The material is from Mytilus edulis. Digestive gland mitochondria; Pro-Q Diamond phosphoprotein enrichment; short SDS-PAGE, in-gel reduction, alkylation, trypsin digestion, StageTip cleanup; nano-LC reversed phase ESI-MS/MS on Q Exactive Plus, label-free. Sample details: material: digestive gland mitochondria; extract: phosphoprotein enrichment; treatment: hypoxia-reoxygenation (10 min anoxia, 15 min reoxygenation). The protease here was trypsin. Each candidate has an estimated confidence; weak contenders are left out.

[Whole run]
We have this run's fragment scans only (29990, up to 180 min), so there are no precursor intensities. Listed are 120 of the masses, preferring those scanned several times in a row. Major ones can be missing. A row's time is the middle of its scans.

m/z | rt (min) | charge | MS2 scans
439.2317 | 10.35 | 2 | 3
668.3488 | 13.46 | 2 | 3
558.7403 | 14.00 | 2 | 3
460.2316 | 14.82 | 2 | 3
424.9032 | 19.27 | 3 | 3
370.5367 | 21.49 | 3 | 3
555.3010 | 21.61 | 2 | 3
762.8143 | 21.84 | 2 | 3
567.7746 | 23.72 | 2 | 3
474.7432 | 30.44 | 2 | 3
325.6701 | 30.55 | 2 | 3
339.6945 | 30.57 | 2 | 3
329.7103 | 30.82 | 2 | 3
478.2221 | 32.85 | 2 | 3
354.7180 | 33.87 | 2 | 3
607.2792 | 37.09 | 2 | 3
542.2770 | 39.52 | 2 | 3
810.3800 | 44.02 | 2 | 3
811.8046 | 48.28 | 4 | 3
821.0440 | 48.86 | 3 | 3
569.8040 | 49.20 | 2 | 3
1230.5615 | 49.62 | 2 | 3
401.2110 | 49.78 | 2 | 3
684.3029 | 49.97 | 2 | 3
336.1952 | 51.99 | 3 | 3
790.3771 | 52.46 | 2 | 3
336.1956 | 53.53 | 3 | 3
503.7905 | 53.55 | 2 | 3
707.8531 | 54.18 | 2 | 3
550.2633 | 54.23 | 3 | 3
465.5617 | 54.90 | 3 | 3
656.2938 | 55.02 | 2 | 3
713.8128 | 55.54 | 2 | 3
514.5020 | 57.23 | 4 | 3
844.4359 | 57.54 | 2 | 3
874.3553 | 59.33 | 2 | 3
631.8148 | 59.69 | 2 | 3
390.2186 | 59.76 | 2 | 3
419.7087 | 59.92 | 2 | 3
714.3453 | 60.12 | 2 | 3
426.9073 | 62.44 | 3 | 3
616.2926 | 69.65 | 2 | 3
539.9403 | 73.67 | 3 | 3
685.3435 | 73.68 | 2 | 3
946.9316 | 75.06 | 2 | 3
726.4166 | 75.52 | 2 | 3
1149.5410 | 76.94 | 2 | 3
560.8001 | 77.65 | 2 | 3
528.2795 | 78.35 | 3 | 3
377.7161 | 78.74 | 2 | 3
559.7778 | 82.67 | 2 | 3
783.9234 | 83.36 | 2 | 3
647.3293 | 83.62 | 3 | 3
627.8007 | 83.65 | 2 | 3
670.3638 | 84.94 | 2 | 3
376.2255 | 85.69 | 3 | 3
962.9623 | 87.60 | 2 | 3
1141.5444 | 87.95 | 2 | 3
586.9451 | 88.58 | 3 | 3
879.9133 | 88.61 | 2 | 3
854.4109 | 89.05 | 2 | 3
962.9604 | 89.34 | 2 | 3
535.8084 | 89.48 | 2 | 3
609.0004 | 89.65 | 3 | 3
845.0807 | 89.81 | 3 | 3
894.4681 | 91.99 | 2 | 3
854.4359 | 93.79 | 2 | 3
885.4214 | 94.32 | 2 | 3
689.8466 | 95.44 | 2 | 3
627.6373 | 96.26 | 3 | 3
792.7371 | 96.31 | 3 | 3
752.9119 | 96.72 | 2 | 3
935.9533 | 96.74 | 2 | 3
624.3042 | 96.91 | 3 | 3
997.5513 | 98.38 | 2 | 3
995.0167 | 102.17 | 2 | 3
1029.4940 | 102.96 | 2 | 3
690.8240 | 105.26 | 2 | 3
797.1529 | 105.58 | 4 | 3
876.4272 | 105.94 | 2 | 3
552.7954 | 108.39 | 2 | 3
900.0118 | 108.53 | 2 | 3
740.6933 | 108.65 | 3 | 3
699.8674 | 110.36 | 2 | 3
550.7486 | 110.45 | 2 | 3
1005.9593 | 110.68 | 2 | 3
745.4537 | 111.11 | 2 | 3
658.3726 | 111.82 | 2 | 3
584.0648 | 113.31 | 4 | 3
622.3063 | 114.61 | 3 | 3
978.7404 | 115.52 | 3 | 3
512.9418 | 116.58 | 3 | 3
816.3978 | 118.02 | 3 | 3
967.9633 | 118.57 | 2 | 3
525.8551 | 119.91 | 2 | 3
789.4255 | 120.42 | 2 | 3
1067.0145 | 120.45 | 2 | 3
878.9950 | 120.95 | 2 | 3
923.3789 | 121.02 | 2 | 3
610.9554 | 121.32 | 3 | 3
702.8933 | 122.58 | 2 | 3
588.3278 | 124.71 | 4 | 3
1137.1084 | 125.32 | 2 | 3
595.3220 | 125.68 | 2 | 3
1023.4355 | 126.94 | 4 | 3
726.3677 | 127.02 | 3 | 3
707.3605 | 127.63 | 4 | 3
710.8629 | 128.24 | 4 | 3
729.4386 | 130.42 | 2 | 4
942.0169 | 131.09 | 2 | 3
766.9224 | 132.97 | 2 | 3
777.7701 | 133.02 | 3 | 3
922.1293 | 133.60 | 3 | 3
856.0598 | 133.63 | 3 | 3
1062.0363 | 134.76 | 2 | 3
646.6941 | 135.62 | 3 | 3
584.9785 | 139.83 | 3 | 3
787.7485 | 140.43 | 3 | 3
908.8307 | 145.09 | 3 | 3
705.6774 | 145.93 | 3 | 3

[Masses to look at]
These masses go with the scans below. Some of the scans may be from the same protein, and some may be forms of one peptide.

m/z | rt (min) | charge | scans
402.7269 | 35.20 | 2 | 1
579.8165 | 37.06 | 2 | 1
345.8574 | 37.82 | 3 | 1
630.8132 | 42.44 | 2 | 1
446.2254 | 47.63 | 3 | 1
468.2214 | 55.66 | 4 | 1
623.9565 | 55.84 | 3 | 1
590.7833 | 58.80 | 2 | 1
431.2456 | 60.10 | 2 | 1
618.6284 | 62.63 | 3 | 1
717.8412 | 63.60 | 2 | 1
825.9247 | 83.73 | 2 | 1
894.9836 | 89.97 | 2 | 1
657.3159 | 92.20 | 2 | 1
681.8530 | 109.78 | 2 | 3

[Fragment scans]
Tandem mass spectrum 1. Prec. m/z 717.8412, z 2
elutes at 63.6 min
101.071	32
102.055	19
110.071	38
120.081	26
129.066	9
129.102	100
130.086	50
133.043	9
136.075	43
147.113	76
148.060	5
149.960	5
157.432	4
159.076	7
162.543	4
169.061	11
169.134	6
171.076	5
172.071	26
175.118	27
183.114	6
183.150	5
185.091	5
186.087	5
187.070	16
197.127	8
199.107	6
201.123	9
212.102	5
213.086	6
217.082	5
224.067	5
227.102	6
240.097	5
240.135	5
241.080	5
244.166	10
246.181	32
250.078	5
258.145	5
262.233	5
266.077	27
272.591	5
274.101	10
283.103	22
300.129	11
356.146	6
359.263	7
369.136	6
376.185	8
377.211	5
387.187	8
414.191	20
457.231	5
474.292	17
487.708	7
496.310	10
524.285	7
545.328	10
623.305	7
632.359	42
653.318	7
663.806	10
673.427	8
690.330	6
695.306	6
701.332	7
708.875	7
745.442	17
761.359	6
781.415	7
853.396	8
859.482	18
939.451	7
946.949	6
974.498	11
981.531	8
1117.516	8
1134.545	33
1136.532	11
Likeliest peptide: NGQC(cam)DNLSADLVK picked at isotope +1
Est. probability: 99%
Next best: none
Ions assigned: immonium Q (101.071); y1-H2O (129.102); y1-NH3 (130.086); immonium C(cam) (133.043); y1 (147.113); b2 (172.071); y2 (246.181); SAD internal (274.101); b3-NH3 (283.103); b3 (300.129); y3 (359.263); LSAD internal (387.187); y4 (474.292); y5 (545.328); y6 (632.359); y7 (745.442); y8 (859.482); y10-NH3 (1117.516); y10 (1134.545)

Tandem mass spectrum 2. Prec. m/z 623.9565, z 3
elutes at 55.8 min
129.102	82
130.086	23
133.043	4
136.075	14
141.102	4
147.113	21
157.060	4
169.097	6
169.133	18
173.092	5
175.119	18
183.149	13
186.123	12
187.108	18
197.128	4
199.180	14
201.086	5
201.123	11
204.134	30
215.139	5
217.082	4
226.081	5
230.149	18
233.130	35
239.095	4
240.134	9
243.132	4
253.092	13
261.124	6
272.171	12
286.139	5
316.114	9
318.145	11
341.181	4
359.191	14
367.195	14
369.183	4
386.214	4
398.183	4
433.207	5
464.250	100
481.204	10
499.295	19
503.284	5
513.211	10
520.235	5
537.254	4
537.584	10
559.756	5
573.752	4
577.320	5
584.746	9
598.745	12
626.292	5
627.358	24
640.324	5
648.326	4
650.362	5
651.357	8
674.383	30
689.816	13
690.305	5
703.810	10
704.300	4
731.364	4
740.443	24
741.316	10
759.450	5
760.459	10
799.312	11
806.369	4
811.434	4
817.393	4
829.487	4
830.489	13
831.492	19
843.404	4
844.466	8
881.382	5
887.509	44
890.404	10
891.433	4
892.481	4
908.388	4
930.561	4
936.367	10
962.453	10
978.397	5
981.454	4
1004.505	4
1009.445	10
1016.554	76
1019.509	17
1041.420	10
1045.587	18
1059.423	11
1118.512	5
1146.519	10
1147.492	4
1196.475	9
Likeliest peptide: M(ox)IHDLDGTC(cam)HPIPYGK
Est. probability: 99%
Next best: none
Ions assigned: y1-H2O (129.102); y1-NH3 (130.086); immonium C(cam) (133.043); immonium Y (136.075); y1 (147.113); y2-H2O (186.123); y2-NH3 (187.108); b2-CH4SO (197.128); y2 (204.134); a2 (233.130); b2 (261.124); LDG internal (286.139); PYG internal (318.145); y3 (367.195); b3 (398.183); y4 (464.250); HDLD internal (481.204); b4 (513.211); y5 (577.320); b10^2+ (598.745); b5 (626.292); y6 (674.383); b12^2+ (703.810); b6 (741.316); y7 (811.434); b8-H2O (881.382); b9-H2O (1041.420); b9 (1059.423); b10 (1196.475)

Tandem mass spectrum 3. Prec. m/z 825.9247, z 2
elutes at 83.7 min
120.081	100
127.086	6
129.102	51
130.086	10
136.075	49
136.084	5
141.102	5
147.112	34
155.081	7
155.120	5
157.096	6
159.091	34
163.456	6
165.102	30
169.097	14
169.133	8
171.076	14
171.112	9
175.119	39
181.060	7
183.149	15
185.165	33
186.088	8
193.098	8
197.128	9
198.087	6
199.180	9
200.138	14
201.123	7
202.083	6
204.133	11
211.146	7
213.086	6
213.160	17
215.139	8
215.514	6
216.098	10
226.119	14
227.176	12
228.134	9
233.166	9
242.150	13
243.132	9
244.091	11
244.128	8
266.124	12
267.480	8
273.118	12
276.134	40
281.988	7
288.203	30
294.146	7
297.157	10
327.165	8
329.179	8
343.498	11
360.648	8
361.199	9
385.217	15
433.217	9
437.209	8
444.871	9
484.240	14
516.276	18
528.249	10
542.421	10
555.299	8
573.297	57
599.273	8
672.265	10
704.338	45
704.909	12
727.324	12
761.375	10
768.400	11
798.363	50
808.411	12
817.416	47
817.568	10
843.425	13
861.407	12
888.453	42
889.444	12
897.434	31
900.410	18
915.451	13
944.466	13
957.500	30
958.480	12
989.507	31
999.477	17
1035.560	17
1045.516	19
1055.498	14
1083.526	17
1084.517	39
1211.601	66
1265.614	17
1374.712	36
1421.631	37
Likeliest peptide: FQSGQLTAIMGPSGAGK picked at isotope +1
Est. probability: 99%
Next best: none
Ions assigned: immonium F (120.081); y1-H2O (129.102); y1-NH3 (130.086); y1 (147.112); GAG internal (186.088); SGA-H2O internal (198.087); y2 (204.133); SGA internal (216.098); QSG internal (273.118); b2 (276.134); y6 (516.276); y7 (573.297); y8 (704.338); y9 (817.416); y10 (888.453); y11 (989.507); y15 (1374.712)

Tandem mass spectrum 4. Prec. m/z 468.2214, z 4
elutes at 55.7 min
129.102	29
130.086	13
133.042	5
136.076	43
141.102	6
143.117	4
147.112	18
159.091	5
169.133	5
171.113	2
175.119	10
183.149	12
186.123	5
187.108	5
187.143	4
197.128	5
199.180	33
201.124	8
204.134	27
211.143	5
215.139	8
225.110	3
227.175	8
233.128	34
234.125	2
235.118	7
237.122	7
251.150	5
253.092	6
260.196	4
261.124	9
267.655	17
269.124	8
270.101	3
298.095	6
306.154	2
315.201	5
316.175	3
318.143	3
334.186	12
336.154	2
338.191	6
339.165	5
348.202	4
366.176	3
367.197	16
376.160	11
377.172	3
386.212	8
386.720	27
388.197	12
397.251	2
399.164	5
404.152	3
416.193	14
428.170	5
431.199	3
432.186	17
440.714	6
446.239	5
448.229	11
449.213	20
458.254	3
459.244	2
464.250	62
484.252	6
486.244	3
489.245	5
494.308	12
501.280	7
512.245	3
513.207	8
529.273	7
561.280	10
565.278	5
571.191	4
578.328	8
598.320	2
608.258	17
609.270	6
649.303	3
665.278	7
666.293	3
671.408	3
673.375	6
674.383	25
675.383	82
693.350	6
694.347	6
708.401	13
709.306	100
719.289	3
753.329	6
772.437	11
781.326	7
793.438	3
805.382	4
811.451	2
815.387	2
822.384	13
Same neutral mass as scan 2, at another charge and at about the same time. Recurring here: that scan's b2, b4, y1, y2, y3, y4, y6 and y7.
Likeliest peptide: M(ox)IHDLDGTC(cam)HPIPYGK
Est. probability: 99%
Next best: none
Ions assigned: y1-H2O (129.102); y1-NH3 (130.086); immonium C(cam) (133.042); immonium Y (136.076); y1 (147.112); y2-H2O (186.123); y2-NH3 (187.108); b2-CH4SO (197.128); y2 (204.134); a2 (233.128); b2 (261.124); PYG internal (318.143); b3-CH4SO (334.186); HPI internal (348.202); IHD internal (366.176); y3 (367.197); y4-H2O (446.239); b4-CH4SO (449.213); y4 (464.250); y8^2+ (486.244); b4 (513.207); y10^2+ (565.278); y6 (674.383); y14^2+ (805.382); y7 (811.451)

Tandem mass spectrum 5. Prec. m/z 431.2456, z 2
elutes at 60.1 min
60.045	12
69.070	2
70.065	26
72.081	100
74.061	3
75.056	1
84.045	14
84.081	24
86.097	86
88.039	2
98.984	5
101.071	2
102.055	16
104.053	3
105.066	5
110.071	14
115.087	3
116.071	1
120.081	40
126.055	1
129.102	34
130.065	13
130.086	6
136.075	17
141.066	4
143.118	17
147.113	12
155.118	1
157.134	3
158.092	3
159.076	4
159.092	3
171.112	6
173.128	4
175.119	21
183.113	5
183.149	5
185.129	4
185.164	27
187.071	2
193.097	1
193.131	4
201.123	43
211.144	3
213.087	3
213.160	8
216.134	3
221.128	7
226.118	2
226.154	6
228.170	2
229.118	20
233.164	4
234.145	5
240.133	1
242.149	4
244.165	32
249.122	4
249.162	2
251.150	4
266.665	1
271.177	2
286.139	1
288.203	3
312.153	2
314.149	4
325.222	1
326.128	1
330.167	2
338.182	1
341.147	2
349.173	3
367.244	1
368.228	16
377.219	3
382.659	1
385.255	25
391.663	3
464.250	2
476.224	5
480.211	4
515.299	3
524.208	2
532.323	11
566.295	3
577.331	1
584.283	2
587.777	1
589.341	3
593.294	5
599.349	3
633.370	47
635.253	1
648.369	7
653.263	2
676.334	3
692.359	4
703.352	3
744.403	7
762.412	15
Likeliest peptide: VETFPLR
Est. probability: 99%
Next best: none
Ions assigned: immonium P (70.065); immonium V (72.081); immonium T (74.061); immonium E-H2O (84.045); immonium L/I (86.097); immonium E (102.055); immonium F (120.081); y1-NH3 (158.092); y1 (175.119); PL-CO internal (183.149); a2 (201.123); PL internal (211.144); TF-CO internal (221.128); b2 (229.118); TF internal (249.122); y4^2+ (266.665); y2-NH3 (271.177); y2 (288.203); b3-H2O (312.153); b3 (330.167); y3-H2O (367.244); y3-NH3 (368.228); y3 (385.255); y4-NH3 (515.299); y4 (532.323); y5 (633.370); y6-H2O (744.403); y6 (762.412)

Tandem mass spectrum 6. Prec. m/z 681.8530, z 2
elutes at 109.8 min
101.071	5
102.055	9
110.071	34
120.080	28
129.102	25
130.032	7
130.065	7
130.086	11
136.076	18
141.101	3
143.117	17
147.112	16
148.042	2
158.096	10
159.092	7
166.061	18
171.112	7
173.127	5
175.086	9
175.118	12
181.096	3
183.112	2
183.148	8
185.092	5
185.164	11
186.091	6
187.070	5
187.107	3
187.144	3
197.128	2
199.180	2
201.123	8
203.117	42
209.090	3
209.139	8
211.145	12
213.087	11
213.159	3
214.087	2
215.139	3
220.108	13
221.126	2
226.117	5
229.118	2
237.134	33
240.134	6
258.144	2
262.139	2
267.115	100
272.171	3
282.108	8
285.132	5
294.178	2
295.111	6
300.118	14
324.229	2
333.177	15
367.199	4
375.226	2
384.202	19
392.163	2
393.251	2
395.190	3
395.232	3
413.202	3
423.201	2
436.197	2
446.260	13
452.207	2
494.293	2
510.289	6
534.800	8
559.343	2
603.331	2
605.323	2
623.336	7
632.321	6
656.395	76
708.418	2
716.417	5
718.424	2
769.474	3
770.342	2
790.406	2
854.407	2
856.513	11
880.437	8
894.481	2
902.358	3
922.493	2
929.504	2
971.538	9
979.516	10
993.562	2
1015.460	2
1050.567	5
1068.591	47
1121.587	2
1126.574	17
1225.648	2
Likeliest peptide: M(ox)FPDSIPLIGEK
Est. probability: 99%
Next best: none
Ions assigned: immonium E (102.055); immonium F (120.080); y1-H2O (129.102); y1-NH3 (130.086); y1 (147.112); y2-H2O (258.144); a2 (267.115); PDS-H2O internal (282.108); b2 (295.111); PDS internal (300.118); IPL internal (324.229); y3 (333.177); b3 (392.163); PDSI internal (413.202); y4 (446.260); PLIGE internal (510.289); y10^2+ (534.800); y5 (559.343); PDSIPL internal (623.336); y6 (656.395); y7 (769.474); y8 (856.513); y9 (971.538); y10 (1068.591)

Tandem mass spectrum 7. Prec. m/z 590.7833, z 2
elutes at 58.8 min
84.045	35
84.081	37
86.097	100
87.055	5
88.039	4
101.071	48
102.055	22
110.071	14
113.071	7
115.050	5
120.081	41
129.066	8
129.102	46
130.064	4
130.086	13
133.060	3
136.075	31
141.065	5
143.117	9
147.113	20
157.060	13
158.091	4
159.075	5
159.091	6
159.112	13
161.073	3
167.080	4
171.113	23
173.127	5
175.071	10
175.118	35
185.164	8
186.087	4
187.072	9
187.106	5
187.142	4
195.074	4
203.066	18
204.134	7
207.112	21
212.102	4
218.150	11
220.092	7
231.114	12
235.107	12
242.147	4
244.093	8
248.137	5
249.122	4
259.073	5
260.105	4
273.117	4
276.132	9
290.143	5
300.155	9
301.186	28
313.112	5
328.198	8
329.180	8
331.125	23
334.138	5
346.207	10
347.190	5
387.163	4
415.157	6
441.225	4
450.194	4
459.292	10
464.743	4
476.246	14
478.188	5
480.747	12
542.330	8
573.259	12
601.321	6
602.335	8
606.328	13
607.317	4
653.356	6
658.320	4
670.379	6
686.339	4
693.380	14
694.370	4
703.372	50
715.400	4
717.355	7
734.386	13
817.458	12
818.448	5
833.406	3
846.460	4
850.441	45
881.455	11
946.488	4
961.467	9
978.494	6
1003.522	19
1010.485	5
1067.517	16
Likeliest peptide: SDQFINSVDR
Est. probability: 99%
Next best: none
Ions assigned: immonium Q-NH3 (84.045); immonium L/I (86.097); immonium N (87.055); immonium D (88.039); immonium Q (101.071); immonium F (120.081); y1-NH3 (158.091); a2 (175.071); y1 (175.118); b2 (203.066); y2-NH3 (273.117); y2 (290.143); b3-H2O (313.112); b3 (331.125); a4 (450.194); y4 (476.246); b4 (478.188); y8-H2O^2+ (480.747); b5-H2O (573.259); y6-NH3 (686.339); y6 (703.372); y7-NH3 (833.406); y7 (850.441); y8-NH3 (961.467); y8 (978.494)
Apparently also in the isolation window: IGEFQM(ox)IQAK, charge 2, m/z 590.81; its peaks: y1 (147.113); b2 (171.113); y2 (218.150); b3 (300.155); y3 (346.207); y4 (459.292); y5 (606.328); y6 (734.386); y7 (881.455); y9 (1067.517)

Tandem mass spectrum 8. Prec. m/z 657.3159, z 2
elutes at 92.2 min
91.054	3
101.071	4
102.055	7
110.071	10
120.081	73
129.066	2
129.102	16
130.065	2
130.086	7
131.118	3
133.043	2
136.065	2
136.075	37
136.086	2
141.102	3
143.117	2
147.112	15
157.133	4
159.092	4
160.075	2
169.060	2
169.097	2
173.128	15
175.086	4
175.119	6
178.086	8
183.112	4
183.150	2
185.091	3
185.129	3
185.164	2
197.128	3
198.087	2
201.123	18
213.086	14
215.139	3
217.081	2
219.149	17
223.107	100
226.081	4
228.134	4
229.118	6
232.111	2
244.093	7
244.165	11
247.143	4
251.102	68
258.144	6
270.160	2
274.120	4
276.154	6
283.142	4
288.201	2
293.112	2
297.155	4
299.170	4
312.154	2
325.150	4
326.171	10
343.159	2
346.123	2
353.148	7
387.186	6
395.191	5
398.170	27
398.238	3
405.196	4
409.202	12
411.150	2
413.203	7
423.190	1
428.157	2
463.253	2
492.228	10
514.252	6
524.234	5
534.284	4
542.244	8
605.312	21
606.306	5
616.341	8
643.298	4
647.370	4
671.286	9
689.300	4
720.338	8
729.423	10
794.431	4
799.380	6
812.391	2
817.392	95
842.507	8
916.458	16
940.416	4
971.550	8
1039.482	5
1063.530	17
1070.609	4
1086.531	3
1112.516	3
Likeliest peptide: SYFVPDLSEEK
Est. probability: 99%
Next best: none
Ions assigned: immonium E (102.055); immonium F (120.081); y1-H2O (129.102); y1-NH3 (130.086); immonium Y (136.075); y1 (147.112); LS-CO internal (173.128); LS-H2O internal (183.112); PD-CO internal (185.091); VP internal (197.128); LS internal (201.123); PD internal (213.086); SE internal (217.081); FV-CO internal (219.149); a2 (223.107); DL internal (229.118); FV internal (247.143); b2 (251.102); y2-H2O (258.144); y2 (276.154); VPD internal (312.154); PDL internal (326.171); SEE internal (346.123); y3-H2O (387.186); b3 (398.170); y3 (405.196); y7^2+ (409.202); PDLS internal (413.203); y4 (492.228); PDLSE internal (542.244); y5 (605.312); PDLSEE internal (671.286); y6 (720.338); y7-H2O (799.380); y7 (817.392); y8 (916.458); y9 (1063.530)

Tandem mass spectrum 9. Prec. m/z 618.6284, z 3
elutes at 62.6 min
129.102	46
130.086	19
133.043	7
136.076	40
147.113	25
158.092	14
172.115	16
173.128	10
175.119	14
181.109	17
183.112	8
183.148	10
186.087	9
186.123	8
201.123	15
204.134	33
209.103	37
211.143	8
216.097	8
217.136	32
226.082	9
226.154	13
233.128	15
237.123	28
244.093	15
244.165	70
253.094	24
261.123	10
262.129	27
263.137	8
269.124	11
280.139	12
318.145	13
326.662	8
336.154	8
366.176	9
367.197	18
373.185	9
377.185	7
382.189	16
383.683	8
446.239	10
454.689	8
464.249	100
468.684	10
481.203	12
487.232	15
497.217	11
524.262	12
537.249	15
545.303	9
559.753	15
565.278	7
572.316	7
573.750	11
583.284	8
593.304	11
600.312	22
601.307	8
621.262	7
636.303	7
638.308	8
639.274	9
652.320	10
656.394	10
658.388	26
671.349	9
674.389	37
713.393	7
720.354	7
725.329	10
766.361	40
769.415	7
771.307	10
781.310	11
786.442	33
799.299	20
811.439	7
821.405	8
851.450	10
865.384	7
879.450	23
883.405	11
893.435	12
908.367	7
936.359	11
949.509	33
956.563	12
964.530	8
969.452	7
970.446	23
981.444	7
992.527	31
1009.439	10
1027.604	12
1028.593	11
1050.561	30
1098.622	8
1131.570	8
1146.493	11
Relative to scan 2, the neutral mass is about 15.98 Da lighter. Shared peaks include that scan's y1, y2, y3, y4, y6 and y7. Moved by the same mass: that scan's b3 to 382.189, b4 to 497.217, b6 to 725.329.
Likeliest peptide: MIHDLDGTC(cam)HPIPYGK
Est. probability: 99%
Next best: none
Ions assigned: y1-H2O (129.102); y1-NH3 (130.086); immonium C(cam) (133.043); immonium Y (136.076); y1 (147.113); y2-H2O (186.123); y2 (204.134); a2 (217.136); PYG internal (318.145); IHD internal (366.176); y3 (367.197); b3 (382.189); y4-H2O (446.239); y4 (464.249); HDLD internal (481.203); b4 (497.217); y14^3+ (537.249); y10^2+ (565.278); b11^2+ (639.274); y6 (674.389); b6 (725.329); y7 (811.439); b8-H2O (865.384); b8 (883.405)
Apparently also in the isolation window: NATYQIQLER, charge 2, m/z 618.32; its peaks: y1 (175.119); b2 (186.087); y4 (545.303); y5 (658.388); y6 (786.442); y7 (949.509); y8 (1050.561)

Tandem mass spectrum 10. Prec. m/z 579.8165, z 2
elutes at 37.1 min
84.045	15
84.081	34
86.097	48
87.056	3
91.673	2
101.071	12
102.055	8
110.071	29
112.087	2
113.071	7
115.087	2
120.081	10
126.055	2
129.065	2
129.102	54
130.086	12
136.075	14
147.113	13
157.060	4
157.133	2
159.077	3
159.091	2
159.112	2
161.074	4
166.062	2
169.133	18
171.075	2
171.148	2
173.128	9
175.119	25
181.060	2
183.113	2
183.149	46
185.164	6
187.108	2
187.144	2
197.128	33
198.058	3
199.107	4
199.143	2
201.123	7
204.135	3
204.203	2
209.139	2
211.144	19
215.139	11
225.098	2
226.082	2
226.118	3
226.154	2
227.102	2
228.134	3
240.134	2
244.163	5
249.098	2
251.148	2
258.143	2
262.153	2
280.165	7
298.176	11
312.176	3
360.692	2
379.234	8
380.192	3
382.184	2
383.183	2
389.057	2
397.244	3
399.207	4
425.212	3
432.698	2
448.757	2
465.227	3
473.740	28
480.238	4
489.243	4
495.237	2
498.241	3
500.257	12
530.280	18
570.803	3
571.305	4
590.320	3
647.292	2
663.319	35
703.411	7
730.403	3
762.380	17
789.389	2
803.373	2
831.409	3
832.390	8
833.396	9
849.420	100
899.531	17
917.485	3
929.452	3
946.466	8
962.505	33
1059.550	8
Likeliest peptide: VPISVYTSHR
Est. probability: 99%
Next best: none
Ions assigned: immonium L/I (86.097); immonium H (110.071); immonium R-NH3 (112.087); immonium Y (136.075); SV-CO internal (159.112); a2 (169.133); IS-CO internal (173.128); y1 (175.119); IS-H2O internal (183.113); PI-CO internal (183.149); SV internal (187.108); b2 (197.128); IS internal (201.123); PI internal (211.144); SH internal (225.098); PIS-H2O internal (280.165); PIS internal (298.176); y2 (312.176); b4-H2O (379.234); y3-NH3 (382.184); b4 (397.244); y3 (399.207); y7^2+ (425.212); y4 (500.257); y9^2+ (530.280); prec-H2O^2+ (570.803); prec-NH3^2+ (571.305); y5 (663.319); y6 (762.380); y7-H2O (831.409); y7-NH3 (832.390); y7 (849.420); y8 (962.505); y9 (1059.550)

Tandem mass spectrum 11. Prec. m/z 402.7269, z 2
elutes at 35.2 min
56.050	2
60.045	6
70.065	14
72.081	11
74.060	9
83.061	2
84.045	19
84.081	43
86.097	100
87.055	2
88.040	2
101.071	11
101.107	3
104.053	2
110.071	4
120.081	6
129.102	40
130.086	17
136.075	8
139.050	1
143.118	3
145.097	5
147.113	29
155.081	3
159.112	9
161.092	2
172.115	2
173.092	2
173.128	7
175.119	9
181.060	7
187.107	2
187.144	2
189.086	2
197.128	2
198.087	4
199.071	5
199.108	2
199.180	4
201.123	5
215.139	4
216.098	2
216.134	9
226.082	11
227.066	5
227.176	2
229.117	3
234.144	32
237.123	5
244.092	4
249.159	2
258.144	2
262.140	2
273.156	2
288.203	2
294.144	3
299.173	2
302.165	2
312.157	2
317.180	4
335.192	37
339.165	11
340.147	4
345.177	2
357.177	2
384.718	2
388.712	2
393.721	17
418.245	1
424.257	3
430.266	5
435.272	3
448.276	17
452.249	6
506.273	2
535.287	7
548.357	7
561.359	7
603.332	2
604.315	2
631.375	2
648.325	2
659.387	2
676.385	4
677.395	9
Likeliest peptide: QDLLTSK
Est. probability: 99%
Next best: none
Ions assigned: immonium S (60.045); immonium T (74.060); immonium Q-NH3 (84.045); immonium K-NH3 (84.081); immonium L/I (86.097); immonium D (88.040); a1 (101.071); immonium K (101.107); y1-H2O (129.102); y1-NH3 (130.086); y1 (147.113); TS-CO internal (161.092); LT-CO internal (187.144); TS internal (189.086); LT-H2O internal (197.128); LL-CO internal (199.180); DL-CO internal (201.123); LT internal (215.139); a2 (216.098); y2-H2O (216.134); b2-H2O (226.082); b2-NH3 (227.066); LL internal (227.176); DL internal (229.117); y2 (234.144); b2 (244.092); y3-H2O (317.180); y3 (335.192); b3-H2O (339.165); b3-NH3 (340.147); b3 (357.177); prec-H2O^2+ (393.721); y4-H2O (430.266); y4 (448.276); b4-H2O (452.249); y5 (561.359); y6 (676.385)

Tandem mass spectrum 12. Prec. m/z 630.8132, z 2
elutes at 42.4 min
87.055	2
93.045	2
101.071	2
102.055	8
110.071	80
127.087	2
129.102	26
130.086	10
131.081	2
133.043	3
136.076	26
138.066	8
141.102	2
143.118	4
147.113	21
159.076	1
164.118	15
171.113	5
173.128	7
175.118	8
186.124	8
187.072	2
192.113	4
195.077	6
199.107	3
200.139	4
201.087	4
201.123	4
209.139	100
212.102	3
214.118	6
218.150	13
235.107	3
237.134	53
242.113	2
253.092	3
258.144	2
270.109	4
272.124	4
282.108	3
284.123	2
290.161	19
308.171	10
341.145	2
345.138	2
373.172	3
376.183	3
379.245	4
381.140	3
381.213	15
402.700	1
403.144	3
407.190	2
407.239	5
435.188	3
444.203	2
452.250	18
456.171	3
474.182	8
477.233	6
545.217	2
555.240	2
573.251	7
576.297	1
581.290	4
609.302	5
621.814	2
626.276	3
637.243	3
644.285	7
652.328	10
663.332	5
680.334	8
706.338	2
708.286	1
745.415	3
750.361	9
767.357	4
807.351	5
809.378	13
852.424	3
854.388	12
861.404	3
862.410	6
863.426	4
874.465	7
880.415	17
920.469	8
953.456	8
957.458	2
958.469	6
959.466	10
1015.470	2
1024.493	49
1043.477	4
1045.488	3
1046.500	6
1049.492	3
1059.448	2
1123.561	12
Likeliest peptide: NPEGLSSVTNDK
Est. probability: 90%
Next best: none
Ions assigned: a1 (87.055); immonium E (102.055); y1-H2O (129.102); y1-NH3 (130.086); y1 (147.113); b2-NH3 (195.077); b2 (212.102); b3 (341.145); y3 (376.183); b4-NH3 (381.140); y4 (477.233); y5 (576.297); y6 (663.332); y7 (750.361); b8-NH3 (767.357); y9 (920.469)

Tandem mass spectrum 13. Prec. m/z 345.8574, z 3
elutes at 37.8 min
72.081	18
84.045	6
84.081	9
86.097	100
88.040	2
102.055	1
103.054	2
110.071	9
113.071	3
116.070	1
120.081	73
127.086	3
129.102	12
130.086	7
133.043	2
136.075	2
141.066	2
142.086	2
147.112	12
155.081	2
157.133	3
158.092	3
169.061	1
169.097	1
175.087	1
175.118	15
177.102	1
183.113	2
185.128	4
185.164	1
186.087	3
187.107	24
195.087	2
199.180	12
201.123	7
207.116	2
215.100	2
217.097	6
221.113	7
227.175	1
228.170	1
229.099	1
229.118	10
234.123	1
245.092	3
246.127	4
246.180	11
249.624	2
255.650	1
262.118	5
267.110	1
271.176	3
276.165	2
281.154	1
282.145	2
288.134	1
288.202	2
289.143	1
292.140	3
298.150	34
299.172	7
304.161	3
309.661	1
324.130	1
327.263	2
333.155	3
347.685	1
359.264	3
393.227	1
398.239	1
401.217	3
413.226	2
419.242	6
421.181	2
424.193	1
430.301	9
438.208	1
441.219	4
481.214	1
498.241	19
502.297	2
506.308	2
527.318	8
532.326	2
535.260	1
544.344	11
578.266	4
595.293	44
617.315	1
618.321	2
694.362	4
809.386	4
Likeliest peptide: IIDVPGHER
Est. probability: 99%
Next best: none
Ions assigned: immonium V (72.081); immonium E-H2O (84.045); immonium L/I (86.097); immonium D (88.040); immonium E (102.055); immonium H (110.071); PG-CO internal (127.086); PG internal (155.081); y1-NH3 (158.092); y1 (175.118); DV-CO internal (187.107); GH internal (195.087); a2 (199.180); ID-CO internal (201.123); DV internal (215.100); y3^2+ (221.113); b2 (227.175); ID internal (229.118); y4^2+ (249.624); HE internal (267.110); y5-H2O^2+ (289.143); PGH internal (292.140); y5^2+ (298.150); y2 (304.161); GHE internal (324.130); y6^2+ (347.685); PGHE internal (421.181); y3-NH3 (424.193); y3 (441.219); y4-NH3 (481.214); y4 (498.241); y5-NH3 (578.266); y5 (595.293); y6 (694.362); y7 (809.386)

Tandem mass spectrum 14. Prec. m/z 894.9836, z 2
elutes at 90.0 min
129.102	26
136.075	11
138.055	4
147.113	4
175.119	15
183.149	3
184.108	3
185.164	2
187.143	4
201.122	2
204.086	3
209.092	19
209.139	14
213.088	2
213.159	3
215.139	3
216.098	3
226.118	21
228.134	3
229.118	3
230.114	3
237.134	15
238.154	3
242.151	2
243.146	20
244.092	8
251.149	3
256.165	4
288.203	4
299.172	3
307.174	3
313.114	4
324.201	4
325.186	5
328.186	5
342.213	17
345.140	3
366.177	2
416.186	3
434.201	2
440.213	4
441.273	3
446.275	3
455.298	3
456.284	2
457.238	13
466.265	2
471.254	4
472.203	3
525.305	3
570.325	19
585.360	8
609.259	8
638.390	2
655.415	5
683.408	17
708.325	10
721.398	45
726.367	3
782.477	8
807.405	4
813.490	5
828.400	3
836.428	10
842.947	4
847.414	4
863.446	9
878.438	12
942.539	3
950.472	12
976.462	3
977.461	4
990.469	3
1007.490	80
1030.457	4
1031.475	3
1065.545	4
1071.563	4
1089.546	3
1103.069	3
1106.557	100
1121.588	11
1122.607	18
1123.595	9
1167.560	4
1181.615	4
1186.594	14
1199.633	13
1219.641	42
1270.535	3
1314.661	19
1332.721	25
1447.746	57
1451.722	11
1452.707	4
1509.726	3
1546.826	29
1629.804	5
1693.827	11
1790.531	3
Likeliest peptide: NKVDLIVGNDGAFSAIR
Est. probability: 99%
Next best: none
Ions assigned: y1 (175.119); IV-CO internal (185.164); DL-CO internal (201.122); IV internal (213.159); b2-NH3 (226.118); DL internal (229.118); b2 (243.146); DGA internal (244.092); y2 (288.203); b3-H2O (324.201); b3-NH3 (325.186); VDL internal (328.186); b3 (342.213); b4-NH3 (440.213); VDLI internal (441.273); y4 (446.275); KVDL internal (456.284); b4 (457.238); b5 (570.325); a6 (655.415); b6 (683.408); y7 (721.398); b7 (782.477); y8 (836.428); y9 (950.472); y10-NH3 (990.469); y10 (1007.490); y11 (1106.557); y12 (1219.641); y13 (1332.721); y14 (1447.746); y15 (1546.826)

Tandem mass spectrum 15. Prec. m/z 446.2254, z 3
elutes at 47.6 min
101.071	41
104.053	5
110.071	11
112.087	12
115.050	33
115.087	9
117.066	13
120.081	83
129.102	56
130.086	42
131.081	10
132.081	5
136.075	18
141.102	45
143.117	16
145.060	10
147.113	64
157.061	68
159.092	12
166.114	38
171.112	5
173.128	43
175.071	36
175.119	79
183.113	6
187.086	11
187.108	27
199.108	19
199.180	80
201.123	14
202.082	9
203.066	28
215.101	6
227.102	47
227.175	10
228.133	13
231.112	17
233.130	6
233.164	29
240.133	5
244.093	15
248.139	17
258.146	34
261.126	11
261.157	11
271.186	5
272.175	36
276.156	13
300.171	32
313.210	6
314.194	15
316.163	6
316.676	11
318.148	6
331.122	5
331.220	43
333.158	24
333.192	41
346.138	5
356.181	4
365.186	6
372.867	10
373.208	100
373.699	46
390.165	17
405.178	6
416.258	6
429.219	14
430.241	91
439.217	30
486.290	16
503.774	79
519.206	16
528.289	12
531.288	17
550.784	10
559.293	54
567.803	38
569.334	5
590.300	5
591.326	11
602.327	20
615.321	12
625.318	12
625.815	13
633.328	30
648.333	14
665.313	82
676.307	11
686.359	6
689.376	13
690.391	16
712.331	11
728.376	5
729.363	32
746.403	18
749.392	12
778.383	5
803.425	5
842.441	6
Relative to scan 7, the neutral mass is about 156.10 Da heavier. Recurring here: scan 7's b2, b3 and y1.
Likeliest peptide: SDQFINSVDRR
Est. probability: 99%
Next best: none
Ions assigned: immonium Q (101.071); immonium R-NH3 (112.087); immonium F (120.081); y2^2+ (166.114); a2 (175.071); y1 (175.119); b2 (203.066); y2-H2O (313.210); y2-NH3 (314.194); y5^2+ (316.676); b3 (331.122); y2 (331.220); y6-NH3^2+ (365.186); y6^2+ (373.699); y3-NH3 (429.219); y7^2+ (430.241); y8^2+ (503.774); y4-NH3 (528.289); y9-NH3^2+ (559.293); y9^2+ (567.803); y5-NH3 (615.321); y10^2+ (625.318); y10^2+ iso1 (625.815); y6-H2O (728.376); y6-NH3 (729.363); y7-NH3 (842.441)

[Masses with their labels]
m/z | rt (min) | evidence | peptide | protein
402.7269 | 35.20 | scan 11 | QDLLTSK | Signal recognition particle receptor subunit beta (A0A8S3S250)
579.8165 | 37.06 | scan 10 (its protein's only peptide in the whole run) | VPISVYTSHR | Lysophospholipid acyltransferase 5 (A0A8S3RNX8) (rests on one peptide)
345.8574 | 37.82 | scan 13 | IIDVPGHER | Signal recognition particle receptor subunit beta (A0A8S3S250)
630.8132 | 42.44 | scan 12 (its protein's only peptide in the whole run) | NPEGLSSVTNDK | BLVRB (A0A8S3SMD6) (rests on one peptide)
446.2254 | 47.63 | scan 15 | SDQFINSVDRR | KMO (A0A8S3UJH0)
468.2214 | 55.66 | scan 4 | M(ox)IHDLDGTC(cam)HPIPYGK | KMO (A0A8S3UJH0)
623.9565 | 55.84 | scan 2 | M(ox)IHDLDGTC(cam)HPIPYGK | KMO (A0A8S3UJH0)
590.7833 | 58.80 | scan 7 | SDQFINSVDR | KMO (A0A8S3UJH0)
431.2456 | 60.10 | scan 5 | VETFPLR | Proteasome subunit beta (A0A8S3QZD1)
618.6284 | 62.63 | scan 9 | MIHDLDGTC(cam)HPIPYGK | KMO (A0A8S3UJH0)
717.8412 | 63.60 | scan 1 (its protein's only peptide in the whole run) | NGQC(cam)DNLSADLVK picked at isotope +1 | ABCG1 (A0A8S3RJC9) (rests on one peptide)
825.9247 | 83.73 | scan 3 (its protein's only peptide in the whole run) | FQSGQLTAIMGPSGAGK picked at isotope +1 | ABCG1 (A0A8S3RJC9) (rests on one peptide)
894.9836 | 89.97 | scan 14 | NKVDLIVGNDGAFSAIR | KMO (A0A8S3UJH0)
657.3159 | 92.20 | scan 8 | SYFVPDLSEEK | SLC5A6 (A0A8S3QQM6)
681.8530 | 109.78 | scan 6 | M(ox)FPDSIPLIGEK | KMO (A0A8S3UJH0)

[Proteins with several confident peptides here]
- Scans 1 and 3: 2 peptides of ABCG1 (MEDL_22375, A0A8S3RJC9). These scans cover residues 83-99 and 324-336 of its 680 residues.
- Scans 2, 4, 6, 7, 9, 14 and 15: 5 peptides of KMO (MEDL_57438, A0A8S3UJH0). These scans cover residues 85-111, 145-161 and 248-259 of its 385 residues.
- Scans 11 and 13: 2 peptides of Signal recognition particle receptor subunit beta (MEDL_28943, A0A8S3S250). These scans cover residues 99-107 and 166-172 of its 255 residues.